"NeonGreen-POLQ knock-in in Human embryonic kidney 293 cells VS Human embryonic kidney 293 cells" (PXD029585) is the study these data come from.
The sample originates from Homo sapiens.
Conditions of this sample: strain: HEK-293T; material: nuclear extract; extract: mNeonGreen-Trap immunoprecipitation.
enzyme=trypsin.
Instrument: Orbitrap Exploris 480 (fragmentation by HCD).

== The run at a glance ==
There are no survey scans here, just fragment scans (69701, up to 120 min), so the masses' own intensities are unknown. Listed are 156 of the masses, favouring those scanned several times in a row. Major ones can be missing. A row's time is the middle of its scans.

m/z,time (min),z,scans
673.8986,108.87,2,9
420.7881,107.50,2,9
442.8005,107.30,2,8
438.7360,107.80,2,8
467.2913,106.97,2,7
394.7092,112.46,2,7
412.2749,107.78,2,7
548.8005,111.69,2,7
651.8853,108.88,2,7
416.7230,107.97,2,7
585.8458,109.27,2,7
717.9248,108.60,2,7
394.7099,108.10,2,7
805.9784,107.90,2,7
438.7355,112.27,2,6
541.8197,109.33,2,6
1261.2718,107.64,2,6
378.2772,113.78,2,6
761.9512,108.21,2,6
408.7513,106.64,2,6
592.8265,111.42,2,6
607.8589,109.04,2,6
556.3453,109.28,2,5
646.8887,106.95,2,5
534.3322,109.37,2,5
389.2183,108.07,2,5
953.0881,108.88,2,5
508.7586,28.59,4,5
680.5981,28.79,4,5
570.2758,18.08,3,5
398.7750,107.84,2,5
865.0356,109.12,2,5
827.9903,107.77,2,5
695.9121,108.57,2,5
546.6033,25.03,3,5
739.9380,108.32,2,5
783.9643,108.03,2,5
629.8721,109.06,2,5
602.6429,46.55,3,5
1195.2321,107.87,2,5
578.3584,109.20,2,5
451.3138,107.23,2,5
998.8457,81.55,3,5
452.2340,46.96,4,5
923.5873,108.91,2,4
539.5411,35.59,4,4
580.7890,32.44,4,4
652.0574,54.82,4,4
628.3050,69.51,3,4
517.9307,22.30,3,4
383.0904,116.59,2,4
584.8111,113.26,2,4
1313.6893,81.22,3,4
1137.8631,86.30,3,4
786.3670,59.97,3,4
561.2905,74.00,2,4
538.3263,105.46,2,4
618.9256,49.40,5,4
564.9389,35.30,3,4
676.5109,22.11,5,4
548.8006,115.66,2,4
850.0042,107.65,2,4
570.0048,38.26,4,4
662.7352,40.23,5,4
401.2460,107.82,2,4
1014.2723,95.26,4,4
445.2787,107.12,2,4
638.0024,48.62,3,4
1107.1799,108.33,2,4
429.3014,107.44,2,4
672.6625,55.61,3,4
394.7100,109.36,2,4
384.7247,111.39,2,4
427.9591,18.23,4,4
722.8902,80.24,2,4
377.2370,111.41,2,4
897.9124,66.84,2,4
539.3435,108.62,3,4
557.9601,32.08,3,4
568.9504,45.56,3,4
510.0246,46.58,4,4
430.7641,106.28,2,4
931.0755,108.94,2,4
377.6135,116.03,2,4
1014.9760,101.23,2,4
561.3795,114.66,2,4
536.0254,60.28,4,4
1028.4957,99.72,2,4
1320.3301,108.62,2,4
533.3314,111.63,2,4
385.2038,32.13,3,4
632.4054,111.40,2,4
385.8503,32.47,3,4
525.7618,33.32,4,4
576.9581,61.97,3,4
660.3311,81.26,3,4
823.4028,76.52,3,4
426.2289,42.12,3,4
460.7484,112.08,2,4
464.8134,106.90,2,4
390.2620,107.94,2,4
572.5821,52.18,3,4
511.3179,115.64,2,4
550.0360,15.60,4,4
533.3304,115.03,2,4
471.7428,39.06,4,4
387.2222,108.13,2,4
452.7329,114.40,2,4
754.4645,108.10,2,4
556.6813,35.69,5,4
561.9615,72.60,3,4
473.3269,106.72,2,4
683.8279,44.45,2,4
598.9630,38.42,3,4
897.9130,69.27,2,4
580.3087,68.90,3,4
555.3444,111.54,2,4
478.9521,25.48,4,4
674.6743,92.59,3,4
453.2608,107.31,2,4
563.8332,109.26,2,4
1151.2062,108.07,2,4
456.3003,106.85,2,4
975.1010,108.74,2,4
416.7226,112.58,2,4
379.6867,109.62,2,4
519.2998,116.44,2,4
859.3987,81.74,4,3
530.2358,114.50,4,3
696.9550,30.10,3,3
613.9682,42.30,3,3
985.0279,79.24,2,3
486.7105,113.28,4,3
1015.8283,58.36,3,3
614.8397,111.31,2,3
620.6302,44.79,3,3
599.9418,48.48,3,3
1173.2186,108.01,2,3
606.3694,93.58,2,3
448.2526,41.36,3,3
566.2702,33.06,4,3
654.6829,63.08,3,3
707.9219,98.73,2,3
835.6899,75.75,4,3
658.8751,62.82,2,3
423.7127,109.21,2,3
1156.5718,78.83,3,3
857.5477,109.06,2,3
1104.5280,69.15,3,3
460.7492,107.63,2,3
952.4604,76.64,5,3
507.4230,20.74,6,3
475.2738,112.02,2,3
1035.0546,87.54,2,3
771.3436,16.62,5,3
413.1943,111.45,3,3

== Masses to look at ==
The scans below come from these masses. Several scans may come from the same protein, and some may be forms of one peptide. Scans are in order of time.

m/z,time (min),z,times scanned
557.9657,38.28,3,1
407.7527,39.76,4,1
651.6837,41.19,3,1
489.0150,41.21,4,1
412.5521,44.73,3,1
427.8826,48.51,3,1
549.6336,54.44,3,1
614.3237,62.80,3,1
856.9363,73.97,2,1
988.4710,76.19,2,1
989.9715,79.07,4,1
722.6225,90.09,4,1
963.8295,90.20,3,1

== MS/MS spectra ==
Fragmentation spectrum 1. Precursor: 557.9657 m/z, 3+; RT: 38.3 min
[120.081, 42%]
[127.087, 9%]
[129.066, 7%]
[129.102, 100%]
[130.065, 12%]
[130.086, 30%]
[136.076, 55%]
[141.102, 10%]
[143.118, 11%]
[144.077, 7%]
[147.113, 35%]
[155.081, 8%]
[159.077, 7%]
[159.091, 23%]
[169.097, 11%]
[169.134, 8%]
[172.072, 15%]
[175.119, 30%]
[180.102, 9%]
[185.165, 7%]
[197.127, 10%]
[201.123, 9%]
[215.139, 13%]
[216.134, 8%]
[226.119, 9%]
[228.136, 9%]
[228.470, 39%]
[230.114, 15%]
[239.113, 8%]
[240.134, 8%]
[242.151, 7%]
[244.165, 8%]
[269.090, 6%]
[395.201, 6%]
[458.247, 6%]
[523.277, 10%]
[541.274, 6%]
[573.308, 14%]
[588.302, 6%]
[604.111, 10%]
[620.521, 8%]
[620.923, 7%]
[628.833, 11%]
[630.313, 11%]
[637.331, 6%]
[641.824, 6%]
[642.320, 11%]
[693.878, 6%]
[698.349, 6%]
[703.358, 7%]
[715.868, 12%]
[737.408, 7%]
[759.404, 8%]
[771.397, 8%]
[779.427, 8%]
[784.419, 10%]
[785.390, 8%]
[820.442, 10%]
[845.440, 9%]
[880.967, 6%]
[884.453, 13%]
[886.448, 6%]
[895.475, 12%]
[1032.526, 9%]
Assignments:
- immonium F, 120.081
- y1-H2O, 129.102
- y1-NH3, 130.086
- a2, 144.077
- y1, 147.113
- b2, 172.072
- b3-NH3, 269.090
- y10 2+, 573.308
- y11-NH3 2+, 628.833
- y11 2+, 637.331
- y12 2+, 693.878
- b13-NH3 2+, 698.349
- b7-H2O, 759.404
- y14 2+, 779.427
- y8, 895.475
- y9, 1032.526
Sequences that fit:
1. NGNLQLHTDKGSFLK: 0.90
Source protein: ATPase family AAA domain-containing protein 5 (ATAD5, Q96QE3)

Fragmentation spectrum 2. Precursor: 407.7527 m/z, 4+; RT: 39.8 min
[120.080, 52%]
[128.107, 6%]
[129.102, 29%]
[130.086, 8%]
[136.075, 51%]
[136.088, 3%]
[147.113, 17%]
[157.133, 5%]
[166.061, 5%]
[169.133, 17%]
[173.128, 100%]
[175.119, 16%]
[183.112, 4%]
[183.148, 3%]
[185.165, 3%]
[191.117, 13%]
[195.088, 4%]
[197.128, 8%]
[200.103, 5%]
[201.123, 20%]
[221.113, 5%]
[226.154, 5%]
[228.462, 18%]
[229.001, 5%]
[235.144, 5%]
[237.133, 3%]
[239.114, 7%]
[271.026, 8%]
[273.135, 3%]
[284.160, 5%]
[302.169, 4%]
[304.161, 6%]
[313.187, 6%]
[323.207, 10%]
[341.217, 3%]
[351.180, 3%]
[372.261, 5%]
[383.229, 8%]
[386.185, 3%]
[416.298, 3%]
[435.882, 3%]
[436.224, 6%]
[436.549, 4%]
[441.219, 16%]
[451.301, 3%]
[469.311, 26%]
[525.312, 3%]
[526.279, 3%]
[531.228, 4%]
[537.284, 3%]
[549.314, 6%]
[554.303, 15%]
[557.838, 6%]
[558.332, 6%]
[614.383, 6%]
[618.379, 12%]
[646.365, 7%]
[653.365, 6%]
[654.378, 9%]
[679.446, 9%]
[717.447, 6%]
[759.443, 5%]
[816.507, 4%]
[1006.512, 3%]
Assignments:
- y1-H2O, 129.102
- y1-NH3, 130.086
- y1, 147.113
- a2, 173.128
- b2-H2O, 183.112
- b2, 201.123
- b3-H2O, 284.160
- b3, 302.169
- int(LAQ), 313.187
- int(PPK), 323.207
- y3, 372.261
- b4-H2O, 383.229
- y4-H2O, 451.301
- y4, 469.311
- y10 2+, 557.838
- y11 2+, 614.383
- y6, 679.446
- y7, 816.507
Sequences that fit:
1. TVTVLAQVHPIPPKK: 0.99
Source protein: ATPase family AAA domain-containing protein 5 (ATAD5, Q96QE3)

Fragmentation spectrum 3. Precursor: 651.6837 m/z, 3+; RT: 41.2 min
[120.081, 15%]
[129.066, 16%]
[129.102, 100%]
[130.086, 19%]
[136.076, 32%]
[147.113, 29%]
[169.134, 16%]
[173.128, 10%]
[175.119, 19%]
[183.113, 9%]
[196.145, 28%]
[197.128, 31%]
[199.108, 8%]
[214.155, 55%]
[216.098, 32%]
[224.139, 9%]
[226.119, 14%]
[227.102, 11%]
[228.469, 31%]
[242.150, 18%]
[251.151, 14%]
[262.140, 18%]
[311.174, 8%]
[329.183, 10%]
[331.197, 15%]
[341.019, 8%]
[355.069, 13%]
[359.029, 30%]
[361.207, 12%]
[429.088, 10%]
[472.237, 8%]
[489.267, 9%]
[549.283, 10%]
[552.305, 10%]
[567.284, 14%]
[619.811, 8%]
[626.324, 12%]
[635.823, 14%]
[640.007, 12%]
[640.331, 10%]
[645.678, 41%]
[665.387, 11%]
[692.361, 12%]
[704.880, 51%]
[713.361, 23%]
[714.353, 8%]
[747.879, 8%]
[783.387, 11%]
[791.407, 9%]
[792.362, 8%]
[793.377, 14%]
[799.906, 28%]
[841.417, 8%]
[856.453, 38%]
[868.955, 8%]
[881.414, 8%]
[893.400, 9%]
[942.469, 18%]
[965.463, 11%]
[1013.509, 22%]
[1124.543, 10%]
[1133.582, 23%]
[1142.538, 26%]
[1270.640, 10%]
Assignments:
- y1-H2O, 129.102
- y1-NH3, 130.086
- y1, 147.113
- a2, 214.155
- int(SQ), 216.098
- b2-H2O, 224.139
- b2, 242.150
- y2, 262.140
- int(LSQ-H2O), 311.174
- int(LSQ), 329.183
- y3, 361.207
- y4-NH3, 472.237
- y4, 489.267
- b5-H2O, 552.305
- y5, 626.324
- y11 2+, 635.823
- precursor-H2O 3+, 645.678
- y12 2+, 692.361
- y6, 713.361
- y13-NH3 2+, 747.879
- y14-NH3 2+, 791.407
- y14 2+, 799.906
- y7, 841.417
- y15 2+, 856.453
- y8, 942.469
- y9, 1013.509
- y10-H2O, 1124.543
- y10, 1142.538
- y11, 1270.640
Sequences that fit:
1. QILSQLKEATQSHQVDK: 0.99
Source protein: ATPase family AAA domain-containing protein 5 (ATAD5, Q96QE3)

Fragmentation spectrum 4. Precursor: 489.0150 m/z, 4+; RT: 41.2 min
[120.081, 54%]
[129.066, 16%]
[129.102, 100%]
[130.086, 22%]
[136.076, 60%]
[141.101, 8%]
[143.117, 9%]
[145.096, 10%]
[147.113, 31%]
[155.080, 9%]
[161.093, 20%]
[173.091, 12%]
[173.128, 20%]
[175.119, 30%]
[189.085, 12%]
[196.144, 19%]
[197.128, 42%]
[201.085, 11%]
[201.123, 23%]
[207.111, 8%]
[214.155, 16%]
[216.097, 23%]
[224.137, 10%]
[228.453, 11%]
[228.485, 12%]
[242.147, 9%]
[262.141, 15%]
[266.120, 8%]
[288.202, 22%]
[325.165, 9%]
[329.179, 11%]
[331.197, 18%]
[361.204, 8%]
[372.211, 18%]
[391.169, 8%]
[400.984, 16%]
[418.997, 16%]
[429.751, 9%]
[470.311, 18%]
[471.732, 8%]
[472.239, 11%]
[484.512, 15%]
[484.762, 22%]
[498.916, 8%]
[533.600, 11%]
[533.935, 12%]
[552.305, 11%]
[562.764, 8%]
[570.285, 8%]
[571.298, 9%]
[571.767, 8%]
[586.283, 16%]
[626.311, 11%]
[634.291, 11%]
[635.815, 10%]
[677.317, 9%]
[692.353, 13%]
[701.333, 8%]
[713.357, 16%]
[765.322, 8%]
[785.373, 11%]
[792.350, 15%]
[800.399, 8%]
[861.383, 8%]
Same neutral mass as scan 3, at another charge and at about the same time. Shared peaks include that scan's b2, y1, y2, y3, y5, y6, y11 2+ and y12 2+.
Assignments:
- y1-H2O, 129.102
- y1-NH3, 130.086
- y1, 147.113
- a2, 214.155
- b2-H2O, 224.137
- b2, 242.147
- y2, 262.141
- int(LSQ), 329.179
- y3, 361.204
- y8 2+, 471.732
- y4-NH3, 472.239
- precursor-H2O 4+, 484.512
- precursor-NH3 4+, 484.762
- y14 3+, 533.600
- y14 3+ iso1, 533.935
- b5-H2O, 552.305
- y10-H2O 2+, 562.764
- y15 3+, 571.298
- y10 2+, 571.767
- y5, 626.311
- y11 2+, 635.815
- y12 2+, 692.353
- y6, 713.357
Sequences that fit:
1. QILSQLKEATQSHQVDK: 0.99
Source protein: ATPase family AAA domain-containing protein 5 (ATAD5, Q96QE3)

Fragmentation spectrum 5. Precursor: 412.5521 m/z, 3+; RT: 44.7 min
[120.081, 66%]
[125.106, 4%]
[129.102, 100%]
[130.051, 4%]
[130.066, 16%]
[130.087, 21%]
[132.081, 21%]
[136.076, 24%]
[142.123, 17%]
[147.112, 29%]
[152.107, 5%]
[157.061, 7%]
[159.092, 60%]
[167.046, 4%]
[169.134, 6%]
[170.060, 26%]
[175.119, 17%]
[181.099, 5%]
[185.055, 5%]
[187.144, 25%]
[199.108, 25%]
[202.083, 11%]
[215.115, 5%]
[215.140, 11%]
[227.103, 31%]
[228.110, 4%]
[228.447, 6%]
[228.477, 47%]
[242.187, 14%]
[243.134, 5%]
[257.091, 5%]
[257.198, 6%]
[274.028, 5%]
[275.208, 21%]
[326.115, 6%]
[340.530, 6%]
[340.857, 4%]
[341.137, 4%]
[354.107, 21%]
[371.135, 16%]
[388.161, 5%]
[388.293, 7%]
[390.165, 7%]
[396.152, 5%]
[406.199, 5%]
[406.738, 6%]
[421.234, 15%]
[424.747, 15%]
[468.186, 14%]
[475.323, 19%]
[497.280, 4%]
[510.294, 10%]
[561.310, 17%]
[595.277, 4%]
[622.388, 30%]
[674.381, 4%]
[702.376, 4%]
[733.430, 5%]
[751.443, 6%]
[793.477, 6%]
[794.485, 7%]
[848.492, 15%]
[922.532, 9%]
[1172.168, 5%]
Assignments:
- immonium F, 120.081
- y1-H2O, 129.102
- y1-NH3, 130.087
- y1, 147.112
- immonium W, 159.092
- y2-H2O, 257.198
- y2, 275.208
- b3-NH3, 371.135
- b3, 388.161
- y3, 388.293
- y7 2+, 424.747
- b4-NH3, 468.186
- y4, 475.323
- y5, 622.388
- int(PEFSLK), 702.376
- y6-H2O, 733.430
- y6, 751.443
- y7, 848.492
Sequences that fit:
1. WSNPEFSLKK: 0.99
Source protein: ATPase family AAA domain-containing protein 5 (ATAD5, Q96QE3)

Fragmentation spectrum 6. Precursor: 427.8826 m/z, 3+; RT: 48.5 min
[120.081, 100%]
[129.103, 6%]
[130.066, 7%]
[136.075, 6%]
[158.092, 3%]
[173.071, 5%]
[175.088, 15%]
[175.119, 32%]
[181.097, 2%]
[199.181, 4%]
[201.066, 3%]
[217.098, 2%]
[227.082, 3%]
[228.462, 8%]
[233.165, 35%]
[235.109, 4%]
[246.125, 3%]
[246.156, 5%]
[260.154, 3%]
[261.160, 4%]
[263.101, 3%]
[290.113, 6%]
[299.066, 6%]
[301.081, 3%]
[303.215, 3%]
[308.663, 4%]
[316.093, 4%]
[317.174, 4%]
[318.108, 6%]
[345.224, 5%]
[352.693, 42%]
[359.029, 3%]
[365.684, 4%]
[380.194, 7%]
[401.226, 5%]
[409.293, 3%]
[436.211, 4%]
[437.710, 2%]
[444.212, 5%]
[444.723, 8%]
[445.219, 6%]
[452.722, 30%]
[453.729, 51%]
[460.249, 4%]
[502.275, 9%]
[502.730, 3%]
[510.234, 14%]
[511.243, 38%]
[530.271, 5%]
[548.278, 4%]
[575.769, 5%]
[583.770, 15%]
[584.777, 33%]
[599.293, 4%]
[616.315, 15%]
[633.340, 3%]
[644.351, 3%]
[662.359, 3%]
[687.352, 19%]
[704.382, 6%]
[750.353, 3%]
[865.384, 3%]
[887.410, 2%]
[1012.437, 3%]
Assignments: no ion series assigned
Sequences that fit: none found

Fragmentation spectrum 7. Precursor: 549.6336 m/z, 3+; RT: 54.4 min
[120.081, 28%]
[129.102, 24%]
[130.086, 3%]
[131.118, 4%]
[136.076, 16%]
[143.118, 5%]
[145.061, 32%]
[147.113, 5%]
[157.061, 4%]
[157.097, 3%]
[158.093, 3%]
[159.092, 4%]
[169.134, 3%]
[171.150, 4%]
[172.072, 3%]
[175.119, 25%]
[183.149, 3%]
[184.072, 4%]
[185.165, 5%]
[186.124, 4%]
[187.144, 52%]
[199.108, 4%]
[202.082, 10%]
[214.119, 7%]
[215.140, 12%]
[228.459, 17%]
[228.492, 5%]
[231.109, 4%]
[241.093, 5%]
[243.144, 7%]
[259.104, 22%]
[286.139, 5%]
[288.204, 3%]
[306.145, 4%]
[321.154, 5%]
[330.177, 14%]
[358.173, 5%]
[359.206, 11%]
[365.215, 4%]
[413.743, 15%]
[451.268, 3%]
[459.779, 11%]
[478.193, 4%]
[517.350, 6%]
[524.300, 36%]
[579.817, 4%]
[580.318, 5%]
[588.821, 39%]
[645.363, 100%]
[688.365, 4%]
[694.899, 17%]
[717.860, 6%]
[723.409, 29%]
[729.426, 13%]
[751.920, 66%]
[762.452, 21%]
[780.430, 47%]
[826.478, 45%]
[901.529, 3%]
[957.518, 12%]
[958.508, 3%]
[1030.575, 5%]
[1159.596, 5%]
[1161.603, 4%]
Assignments:
- int(GV-CO), 129.102
- immonium Y, 136.076
- b2, 145.061
- int(GV), 157.097
- y1-NH3, 158.093
- int(GGG), 172.072
- y1, 175.119
- b3-H2O, 184.072
- b3, 202.082
- int(GGV), 214.119
- a4, 231.109
- b4-H2O, 241.093
- b4, 259.104
- y2-NH3, 321.154
- a5, 330.177
- b5, 358.173
- y3, 451.268
- y7 2+, 459.779
- y8 2+, 524.300
- y9-H2O 2+, 579.817
- y9-H2O 2+ iso1, 580.318
- y9 2+, 588.821
- y10 2+, 645.363
- y11 2+, 694.899
- y12 2+, 723.409
- y13 2+, 751.920
- y6, 762.452
- y14 2+, 780.430
- y7-NH3, 901.529
- y8-NH3, 1030.575
Sequences that fit:
1. SGGGVLEERPLTLYR: 0.99
Source protein: ATPase family AAA domain-containing protein 5 (ATAD5, Q96QE3)
Another precursor seems to contribute: TLGDTGFMPPDKITR/3 at m/z 550.28, with b2 215.140, y4 517.350, y6 729.426, y7 826.478, y8 957.518, y10 1161.603

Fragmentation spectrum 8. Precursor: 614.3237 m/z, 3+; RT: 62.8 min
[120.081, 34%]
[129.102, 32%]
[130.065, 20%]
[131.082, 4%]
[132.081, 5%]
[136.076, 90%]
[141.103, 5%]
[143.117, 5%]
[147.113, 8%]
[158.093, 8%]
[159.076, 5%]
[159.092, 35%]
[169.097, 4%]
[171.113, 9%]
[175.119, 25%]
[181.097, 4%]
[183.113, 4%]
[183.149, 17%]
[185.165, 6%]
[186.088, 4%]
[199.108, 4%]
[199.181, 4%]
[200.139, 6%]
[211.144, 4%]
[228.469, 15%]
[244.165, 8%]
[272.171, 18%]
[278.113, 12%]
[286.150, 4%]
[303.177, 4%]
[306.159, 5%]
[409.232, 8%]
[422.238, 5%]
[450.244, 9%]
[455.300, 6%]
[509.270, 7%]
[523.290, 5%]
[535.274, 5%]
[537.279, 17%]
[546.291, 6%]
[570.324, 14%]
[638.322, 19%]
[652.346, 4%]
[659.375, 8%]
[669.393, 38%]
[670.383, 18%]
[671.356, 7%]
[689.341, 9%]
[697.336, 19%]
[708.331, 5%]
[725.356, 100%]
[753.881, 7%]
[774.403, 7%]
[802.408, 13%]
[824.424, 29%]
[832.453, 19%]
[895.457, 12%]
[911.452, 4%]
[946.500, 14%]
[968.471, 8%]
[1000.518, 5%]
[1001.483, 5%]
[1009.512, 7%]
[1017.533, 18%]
Assignments:
- immonium F, 120.081
- immonium Y, 136.076
- int(AV-CO), 143.117
- y1-NH3, 158.093
- int(AV), 171.113
- y1, 175.119
- b2-NH3, 183.113
- int(NA), 186.088
- b2, 200.139
- int(YN), 278.113
- y2-NH3, 286.150
- y2, 303.177
- y3, 450.244
- b5, 455.300
- b10 2+, 509.270
- y4, 537.279
- b6, 570.324
- y5, 638.322
- b7, 669.393
- y6-NH3, 708.331
- y6, 725.356
- y7, 824.424
- b8, 832.453
- y8, 895.457
- b9, 946.500
- b10-NH3, 1000.518
- y9, 1009.512
- b10, 1017.533
Sequences that fit:
1. KAAALDVYNAVSTSFQR: 0.99
Source protein: ATPase family AAA domain-containing protein 5 (ATAD5, Q96QE3)

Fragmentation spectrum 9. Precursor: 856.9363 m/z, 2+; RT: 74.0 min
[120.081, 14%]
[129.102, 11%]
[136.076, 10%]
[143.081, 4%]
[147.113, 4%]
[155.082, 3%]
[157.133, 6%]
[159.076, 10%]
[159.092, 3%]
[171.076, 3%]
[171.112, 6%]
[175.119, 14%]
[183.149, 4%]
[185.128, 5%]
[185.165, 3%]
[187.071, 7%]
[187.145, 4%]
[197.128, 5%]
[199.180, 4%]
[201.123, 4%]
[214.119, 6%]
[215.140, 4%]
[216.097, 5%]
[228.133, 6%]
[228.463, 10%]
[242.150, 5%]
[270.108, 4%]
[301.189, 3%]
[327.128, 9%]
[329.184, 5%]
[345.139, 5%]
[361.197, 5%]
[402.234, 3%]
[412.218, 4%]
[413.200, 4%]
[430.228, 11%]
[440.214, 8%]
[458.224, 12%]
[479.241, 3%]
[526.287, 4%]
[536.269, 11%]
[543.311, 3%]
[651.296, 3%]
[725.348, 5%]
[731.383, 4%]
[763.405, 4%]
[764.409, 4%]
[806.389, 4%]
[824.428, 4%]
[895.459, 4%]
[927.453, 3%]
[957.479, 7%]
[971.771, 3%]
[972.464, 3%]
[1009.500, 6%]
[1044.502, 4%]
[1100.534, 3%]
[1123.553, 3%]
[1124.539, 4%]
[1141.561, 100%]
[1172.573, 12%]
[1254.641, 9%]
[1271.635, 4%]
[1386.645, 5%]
Compared with scan 8, the neutral mass is about 128.09 Da lighter. Recurring here: scan 8's y1, y6, y7, y8 and y9.
Assignments:
- immonium F, 120.081
- immonium Y, 136.076
- b2, 143.081
- y1, 175.119
- b3, 214.119
- y6, 725.348
- y7, 824.428
- y8, 895.459
- y9, 1009.500
- y10, 1172.573
- y11, 1271.635
- y12, 1386.645
Sequences that fit:
1. AAALDVYNAVSTSFQR: 0.99
Source protein: ATPase family AAA domain-containing protein 5 (ATAD5, Q96QE3)
Another precursor seems to contribute: ESAGLIPSPELQEWR/2 at m/z 856.44, with b4 345.139, y2 361.197, b5 458.224, y5 731.383, y7 957.479, y8 1044.502, y9 1141.561, y10 1254.641

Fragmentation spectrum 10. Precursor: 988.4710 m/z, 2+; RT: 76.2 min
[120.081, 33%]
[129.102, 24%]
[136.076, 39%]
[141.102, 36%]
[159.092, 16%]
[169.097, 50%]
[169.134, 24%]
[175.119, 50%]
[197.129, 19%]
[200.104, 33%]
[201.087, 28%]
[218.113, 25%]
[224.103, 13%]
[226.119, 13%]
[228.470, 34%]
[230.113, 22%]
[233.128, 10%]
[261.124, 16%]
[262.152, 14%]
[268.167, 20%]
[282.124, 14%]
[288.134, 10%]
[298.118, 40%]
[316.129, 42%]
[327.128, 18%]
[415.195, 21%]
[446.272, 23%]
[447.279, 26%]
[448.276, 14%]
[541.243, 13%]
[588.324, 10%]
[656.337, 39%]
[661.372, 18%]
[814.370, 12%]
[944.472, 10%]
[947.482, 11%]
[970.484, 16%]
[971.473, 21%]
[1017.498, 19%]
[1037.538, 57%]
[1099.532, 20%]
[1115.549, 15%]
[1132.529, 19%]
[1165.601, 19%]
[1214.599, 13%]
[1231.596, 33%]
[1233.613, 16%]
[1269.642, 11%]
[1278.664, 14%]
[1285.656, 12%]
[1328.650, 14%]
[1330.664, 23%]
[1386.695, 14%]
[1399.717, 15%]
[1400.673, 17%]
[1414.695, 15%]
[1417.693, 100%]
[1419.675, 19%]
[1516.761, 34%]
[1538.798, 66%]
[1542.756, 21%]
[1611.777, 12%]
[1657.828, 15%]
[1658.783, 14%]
Assignments:
- y1, 175.119
- y2, 262.152
- b10, 1017.498
- b11, 1132.529
- b12, 1231.596
Sequences that fit:
1. STNATNSNVKDVGAEEPSR: 0.30
2. MTNPSDRVLPANSMAESR: 0.10
Source protein: ATPase family AAA domain-containing protein 5 (ATAD5, Q96QE3), if the peptide is right

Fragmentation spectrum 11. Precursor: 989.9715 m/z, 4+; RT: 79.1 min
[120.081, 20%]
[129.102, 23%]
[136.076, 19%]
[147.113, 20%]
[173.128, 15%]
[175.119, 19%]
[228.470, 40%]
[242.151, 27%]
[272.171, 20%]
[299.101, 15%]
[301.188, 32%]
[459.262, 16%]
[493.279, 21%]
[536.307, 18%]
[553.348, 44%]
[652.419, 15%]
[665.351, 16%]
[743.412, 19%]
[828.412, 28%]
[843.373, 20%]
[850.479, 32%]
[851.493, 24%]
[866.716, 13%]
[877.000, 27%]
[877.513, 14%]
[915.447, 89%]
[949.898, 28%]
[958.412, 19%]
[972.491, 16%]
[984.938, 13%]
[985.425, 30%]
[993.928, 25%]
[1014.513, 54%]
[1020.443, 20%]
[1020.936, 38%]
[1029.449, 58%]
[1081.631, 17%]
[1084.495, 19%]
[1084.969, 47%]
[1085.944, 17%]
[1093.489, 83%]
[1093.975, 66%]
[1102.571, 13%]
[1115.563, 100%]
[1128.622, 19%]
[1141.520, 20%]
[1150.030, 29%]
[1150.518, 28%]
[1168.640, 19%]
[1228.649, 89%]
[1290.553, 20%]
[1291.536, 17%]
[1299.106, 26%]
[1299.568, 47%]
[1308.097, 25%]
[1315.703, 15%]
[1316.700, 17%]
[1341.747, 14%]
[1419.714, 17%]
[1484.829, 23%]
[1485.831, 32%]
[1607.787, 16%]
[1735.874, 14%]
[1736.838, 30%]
Assignments:
- immonium F, 120.081
- y1-H2O, 129.102
- immonium Y, 136.076
- y1, 147.113
- int(QL), 242.151
- y4, 536.307
- y5, 665.351
- y6, 828.412
- b15 2+, 843.373
- y7, 915.447
- b17-NH3 2+, 949.898
- b17 2+, 958.412
- b18-H2O 2+, 984.938
- b18-NH3 2+, 985.425
- b18 2+, 993.928
- y8, 1014.513
- b19-H2O 2+, 1020.443
- b19-NH3 2+, 1020.936
- b19 2+, 1029.449
- b20-H2O 2+, 1084.495
- b20-NH3 2+, 1084.969
- b20 2+, 1093.489
- y9, 1115.563
- b21-NH3 2+, 1141.520
- b21 2+, 1150.030
- y10, 1228.649
- b24-NH3 2+, 1299.568
- b24 2+, 1308.097
- y11, 1341.747
Sequences that fit:
1. QMENTTSHANSRDNVTEAAQLNDSIITVSYEEFLK selected as M+1: 0.85
Source protein: ATPase family AAA domain-containing protein 5 (ATAD5, Q96QE3)

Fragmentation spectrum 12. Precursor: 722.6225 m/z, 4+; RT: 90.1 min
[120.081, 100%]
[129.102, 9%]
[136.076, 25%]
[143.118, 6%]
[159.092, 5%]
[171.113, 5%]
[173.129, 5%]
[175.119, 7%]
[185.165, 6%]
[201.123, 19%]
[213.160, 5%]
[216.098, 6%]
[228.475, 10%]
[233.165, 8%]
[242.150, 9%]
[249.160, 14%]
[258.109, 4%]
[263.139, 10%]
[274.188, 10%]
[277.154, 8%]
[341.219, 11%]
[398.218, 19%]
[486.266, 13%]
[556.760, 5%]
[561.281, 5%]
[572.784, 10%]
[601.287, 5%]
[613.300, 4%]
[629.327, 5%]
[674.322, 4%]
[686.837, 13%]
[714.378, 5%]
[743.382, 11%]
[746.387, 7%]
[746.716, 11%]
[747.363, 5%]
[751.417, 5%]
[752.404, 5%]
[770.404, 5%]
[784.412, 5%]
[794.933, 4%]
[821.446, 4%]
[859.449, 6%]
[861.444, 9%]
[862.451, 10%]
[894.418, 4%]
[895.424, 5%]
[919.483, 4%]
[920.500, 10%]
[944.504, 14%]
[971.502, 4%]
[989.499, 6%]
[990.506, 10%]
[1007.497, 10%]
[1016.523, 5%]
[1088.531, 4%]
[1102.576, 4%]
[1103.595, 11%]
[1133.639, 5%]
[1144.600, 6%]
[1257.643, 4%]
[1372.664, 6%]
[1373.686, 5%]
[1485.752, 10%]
Assignments:
- immonium F, 120.081
- immonium Y, 136.076
- int(GI-CO), 143.118
- int(GI), 171.113
- int(TV-CO), 173.129
- int(TV), 201.123
- int(NT), 216.098
- a2, 233.165
- int(AAD), 258.109
- y2, 263.139
- b3, 398.218
- b4, 561.281
- b9 2+, 572.784
- b10 2+, 629.327
- b11 2+, 686.837
- b12 2+, 743.382
- b7, 894.418
- b8-H2O, 989.499
- b8, 1007.497
- b10, 1257.643
- b11, 1372.664
- b12, 1485.752
Sequences that fit:
1. FLHYFEGIHLDIPKETVNTLAADFP: 0.90
Source protein: ATPase family AAA domain-containing protein 5 (ATAD5, Q96QE3)

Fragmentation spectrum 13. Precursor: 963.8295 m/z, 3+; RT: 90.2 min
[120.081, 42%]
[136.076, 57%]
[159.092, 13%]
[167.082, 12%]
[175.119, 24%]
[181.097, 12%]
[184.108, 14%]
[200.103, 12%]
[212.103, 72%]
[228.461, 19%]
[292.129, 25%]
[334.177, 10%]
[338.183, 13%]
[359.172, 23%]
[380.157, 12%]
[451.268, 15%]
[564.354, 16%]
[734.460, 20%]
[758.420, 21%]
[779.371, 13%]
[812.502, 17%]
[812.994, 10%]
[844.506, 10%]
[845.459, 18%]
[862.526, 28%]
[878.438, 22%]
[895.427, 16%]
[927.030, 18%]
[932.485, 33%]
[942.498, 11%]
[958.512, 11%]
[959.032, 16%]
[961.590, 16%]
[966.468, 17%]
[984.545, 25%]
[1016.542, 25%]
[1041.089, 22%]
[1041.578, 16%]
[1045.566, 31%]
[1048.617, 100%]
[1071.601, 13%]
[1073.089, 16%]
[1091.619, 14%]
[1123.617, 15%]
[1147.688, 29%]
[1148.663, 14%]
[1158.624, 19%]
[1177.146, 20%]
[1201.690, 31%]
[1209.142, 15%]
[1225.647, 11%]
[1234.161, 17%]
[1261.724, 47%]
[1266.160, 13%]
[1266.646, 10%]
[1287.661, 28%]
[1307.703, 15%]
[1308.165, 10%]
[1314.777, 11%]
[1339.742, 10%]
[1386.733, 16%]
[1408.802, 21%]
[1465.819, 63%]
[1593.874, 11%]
Assignments:
- immonium F, 120.081
- immonium Y, 136.076
- y14 2+, 758.420
- y17-NH3 2+, 932.485
- y12-H2O, 1287.661
- b24 2+, 1386.733
Sequences that fit:
1. FLHYFEGIHLDIPKETVNTLAADFP selected as M+2: 0.50
Source protein: ATPase family AAA domain-containing protein 5 (ATAD5, Q96QE3), if the peptide is right

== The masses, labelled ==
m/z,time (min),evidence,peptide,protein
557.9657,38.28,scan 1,NGNLQLHTDKGSFLK,ATAD5
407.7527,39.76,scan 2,TVTVLAQVHPIPPKK,ATAD5
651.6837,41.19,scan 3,QILSQLKEATQSHQVDK,ATAD5
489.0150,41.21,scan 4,QILSQLKEATQSHQVDK,ATAD5
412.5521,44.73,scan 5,WSNPEFSLKK,ATAD5
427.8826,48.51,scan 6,no label,-
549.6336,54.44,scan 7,SGGGVLEERPLTLYR,ATAD5
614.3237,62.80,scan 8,KAAALDVYNAVSTSFQR,ATAD5
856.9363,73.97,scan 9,AAALDVYNAVSTSFQR,ATAD5
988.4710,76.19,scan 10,STNATNSNVKDVGAEEPSR (only a guess),"ATAD5, if the peptide is right"
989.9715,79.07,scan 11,QMENTTSHANSRDNVTEAAQLNDSIITVSYEEFLK selected as M+1,ATAD5
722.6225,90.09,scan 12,FLHYFEGIHLDIPKETVNTLAADFP,ATAD5
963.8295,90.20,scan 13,FLHYFEGIHLDIPKETVNTLAADFP selected as M+2 (uncertain),"ATAD5, if the peptide is right"

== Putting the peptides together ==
- Scans 1, 2, 3, 4, 5, 7, 8, 9, 11 and 12: 9 peptides of ATPase family AAA domain-containing protein 5 (ATAD5, Q96QE3). These scans cover residues 238-272, 321-335, 458-472, 853-869, 953-962, 1166-1182, 1406-1420 and 1820-1844 of its 1844 residues. Scans 10 and 13 may belong here too.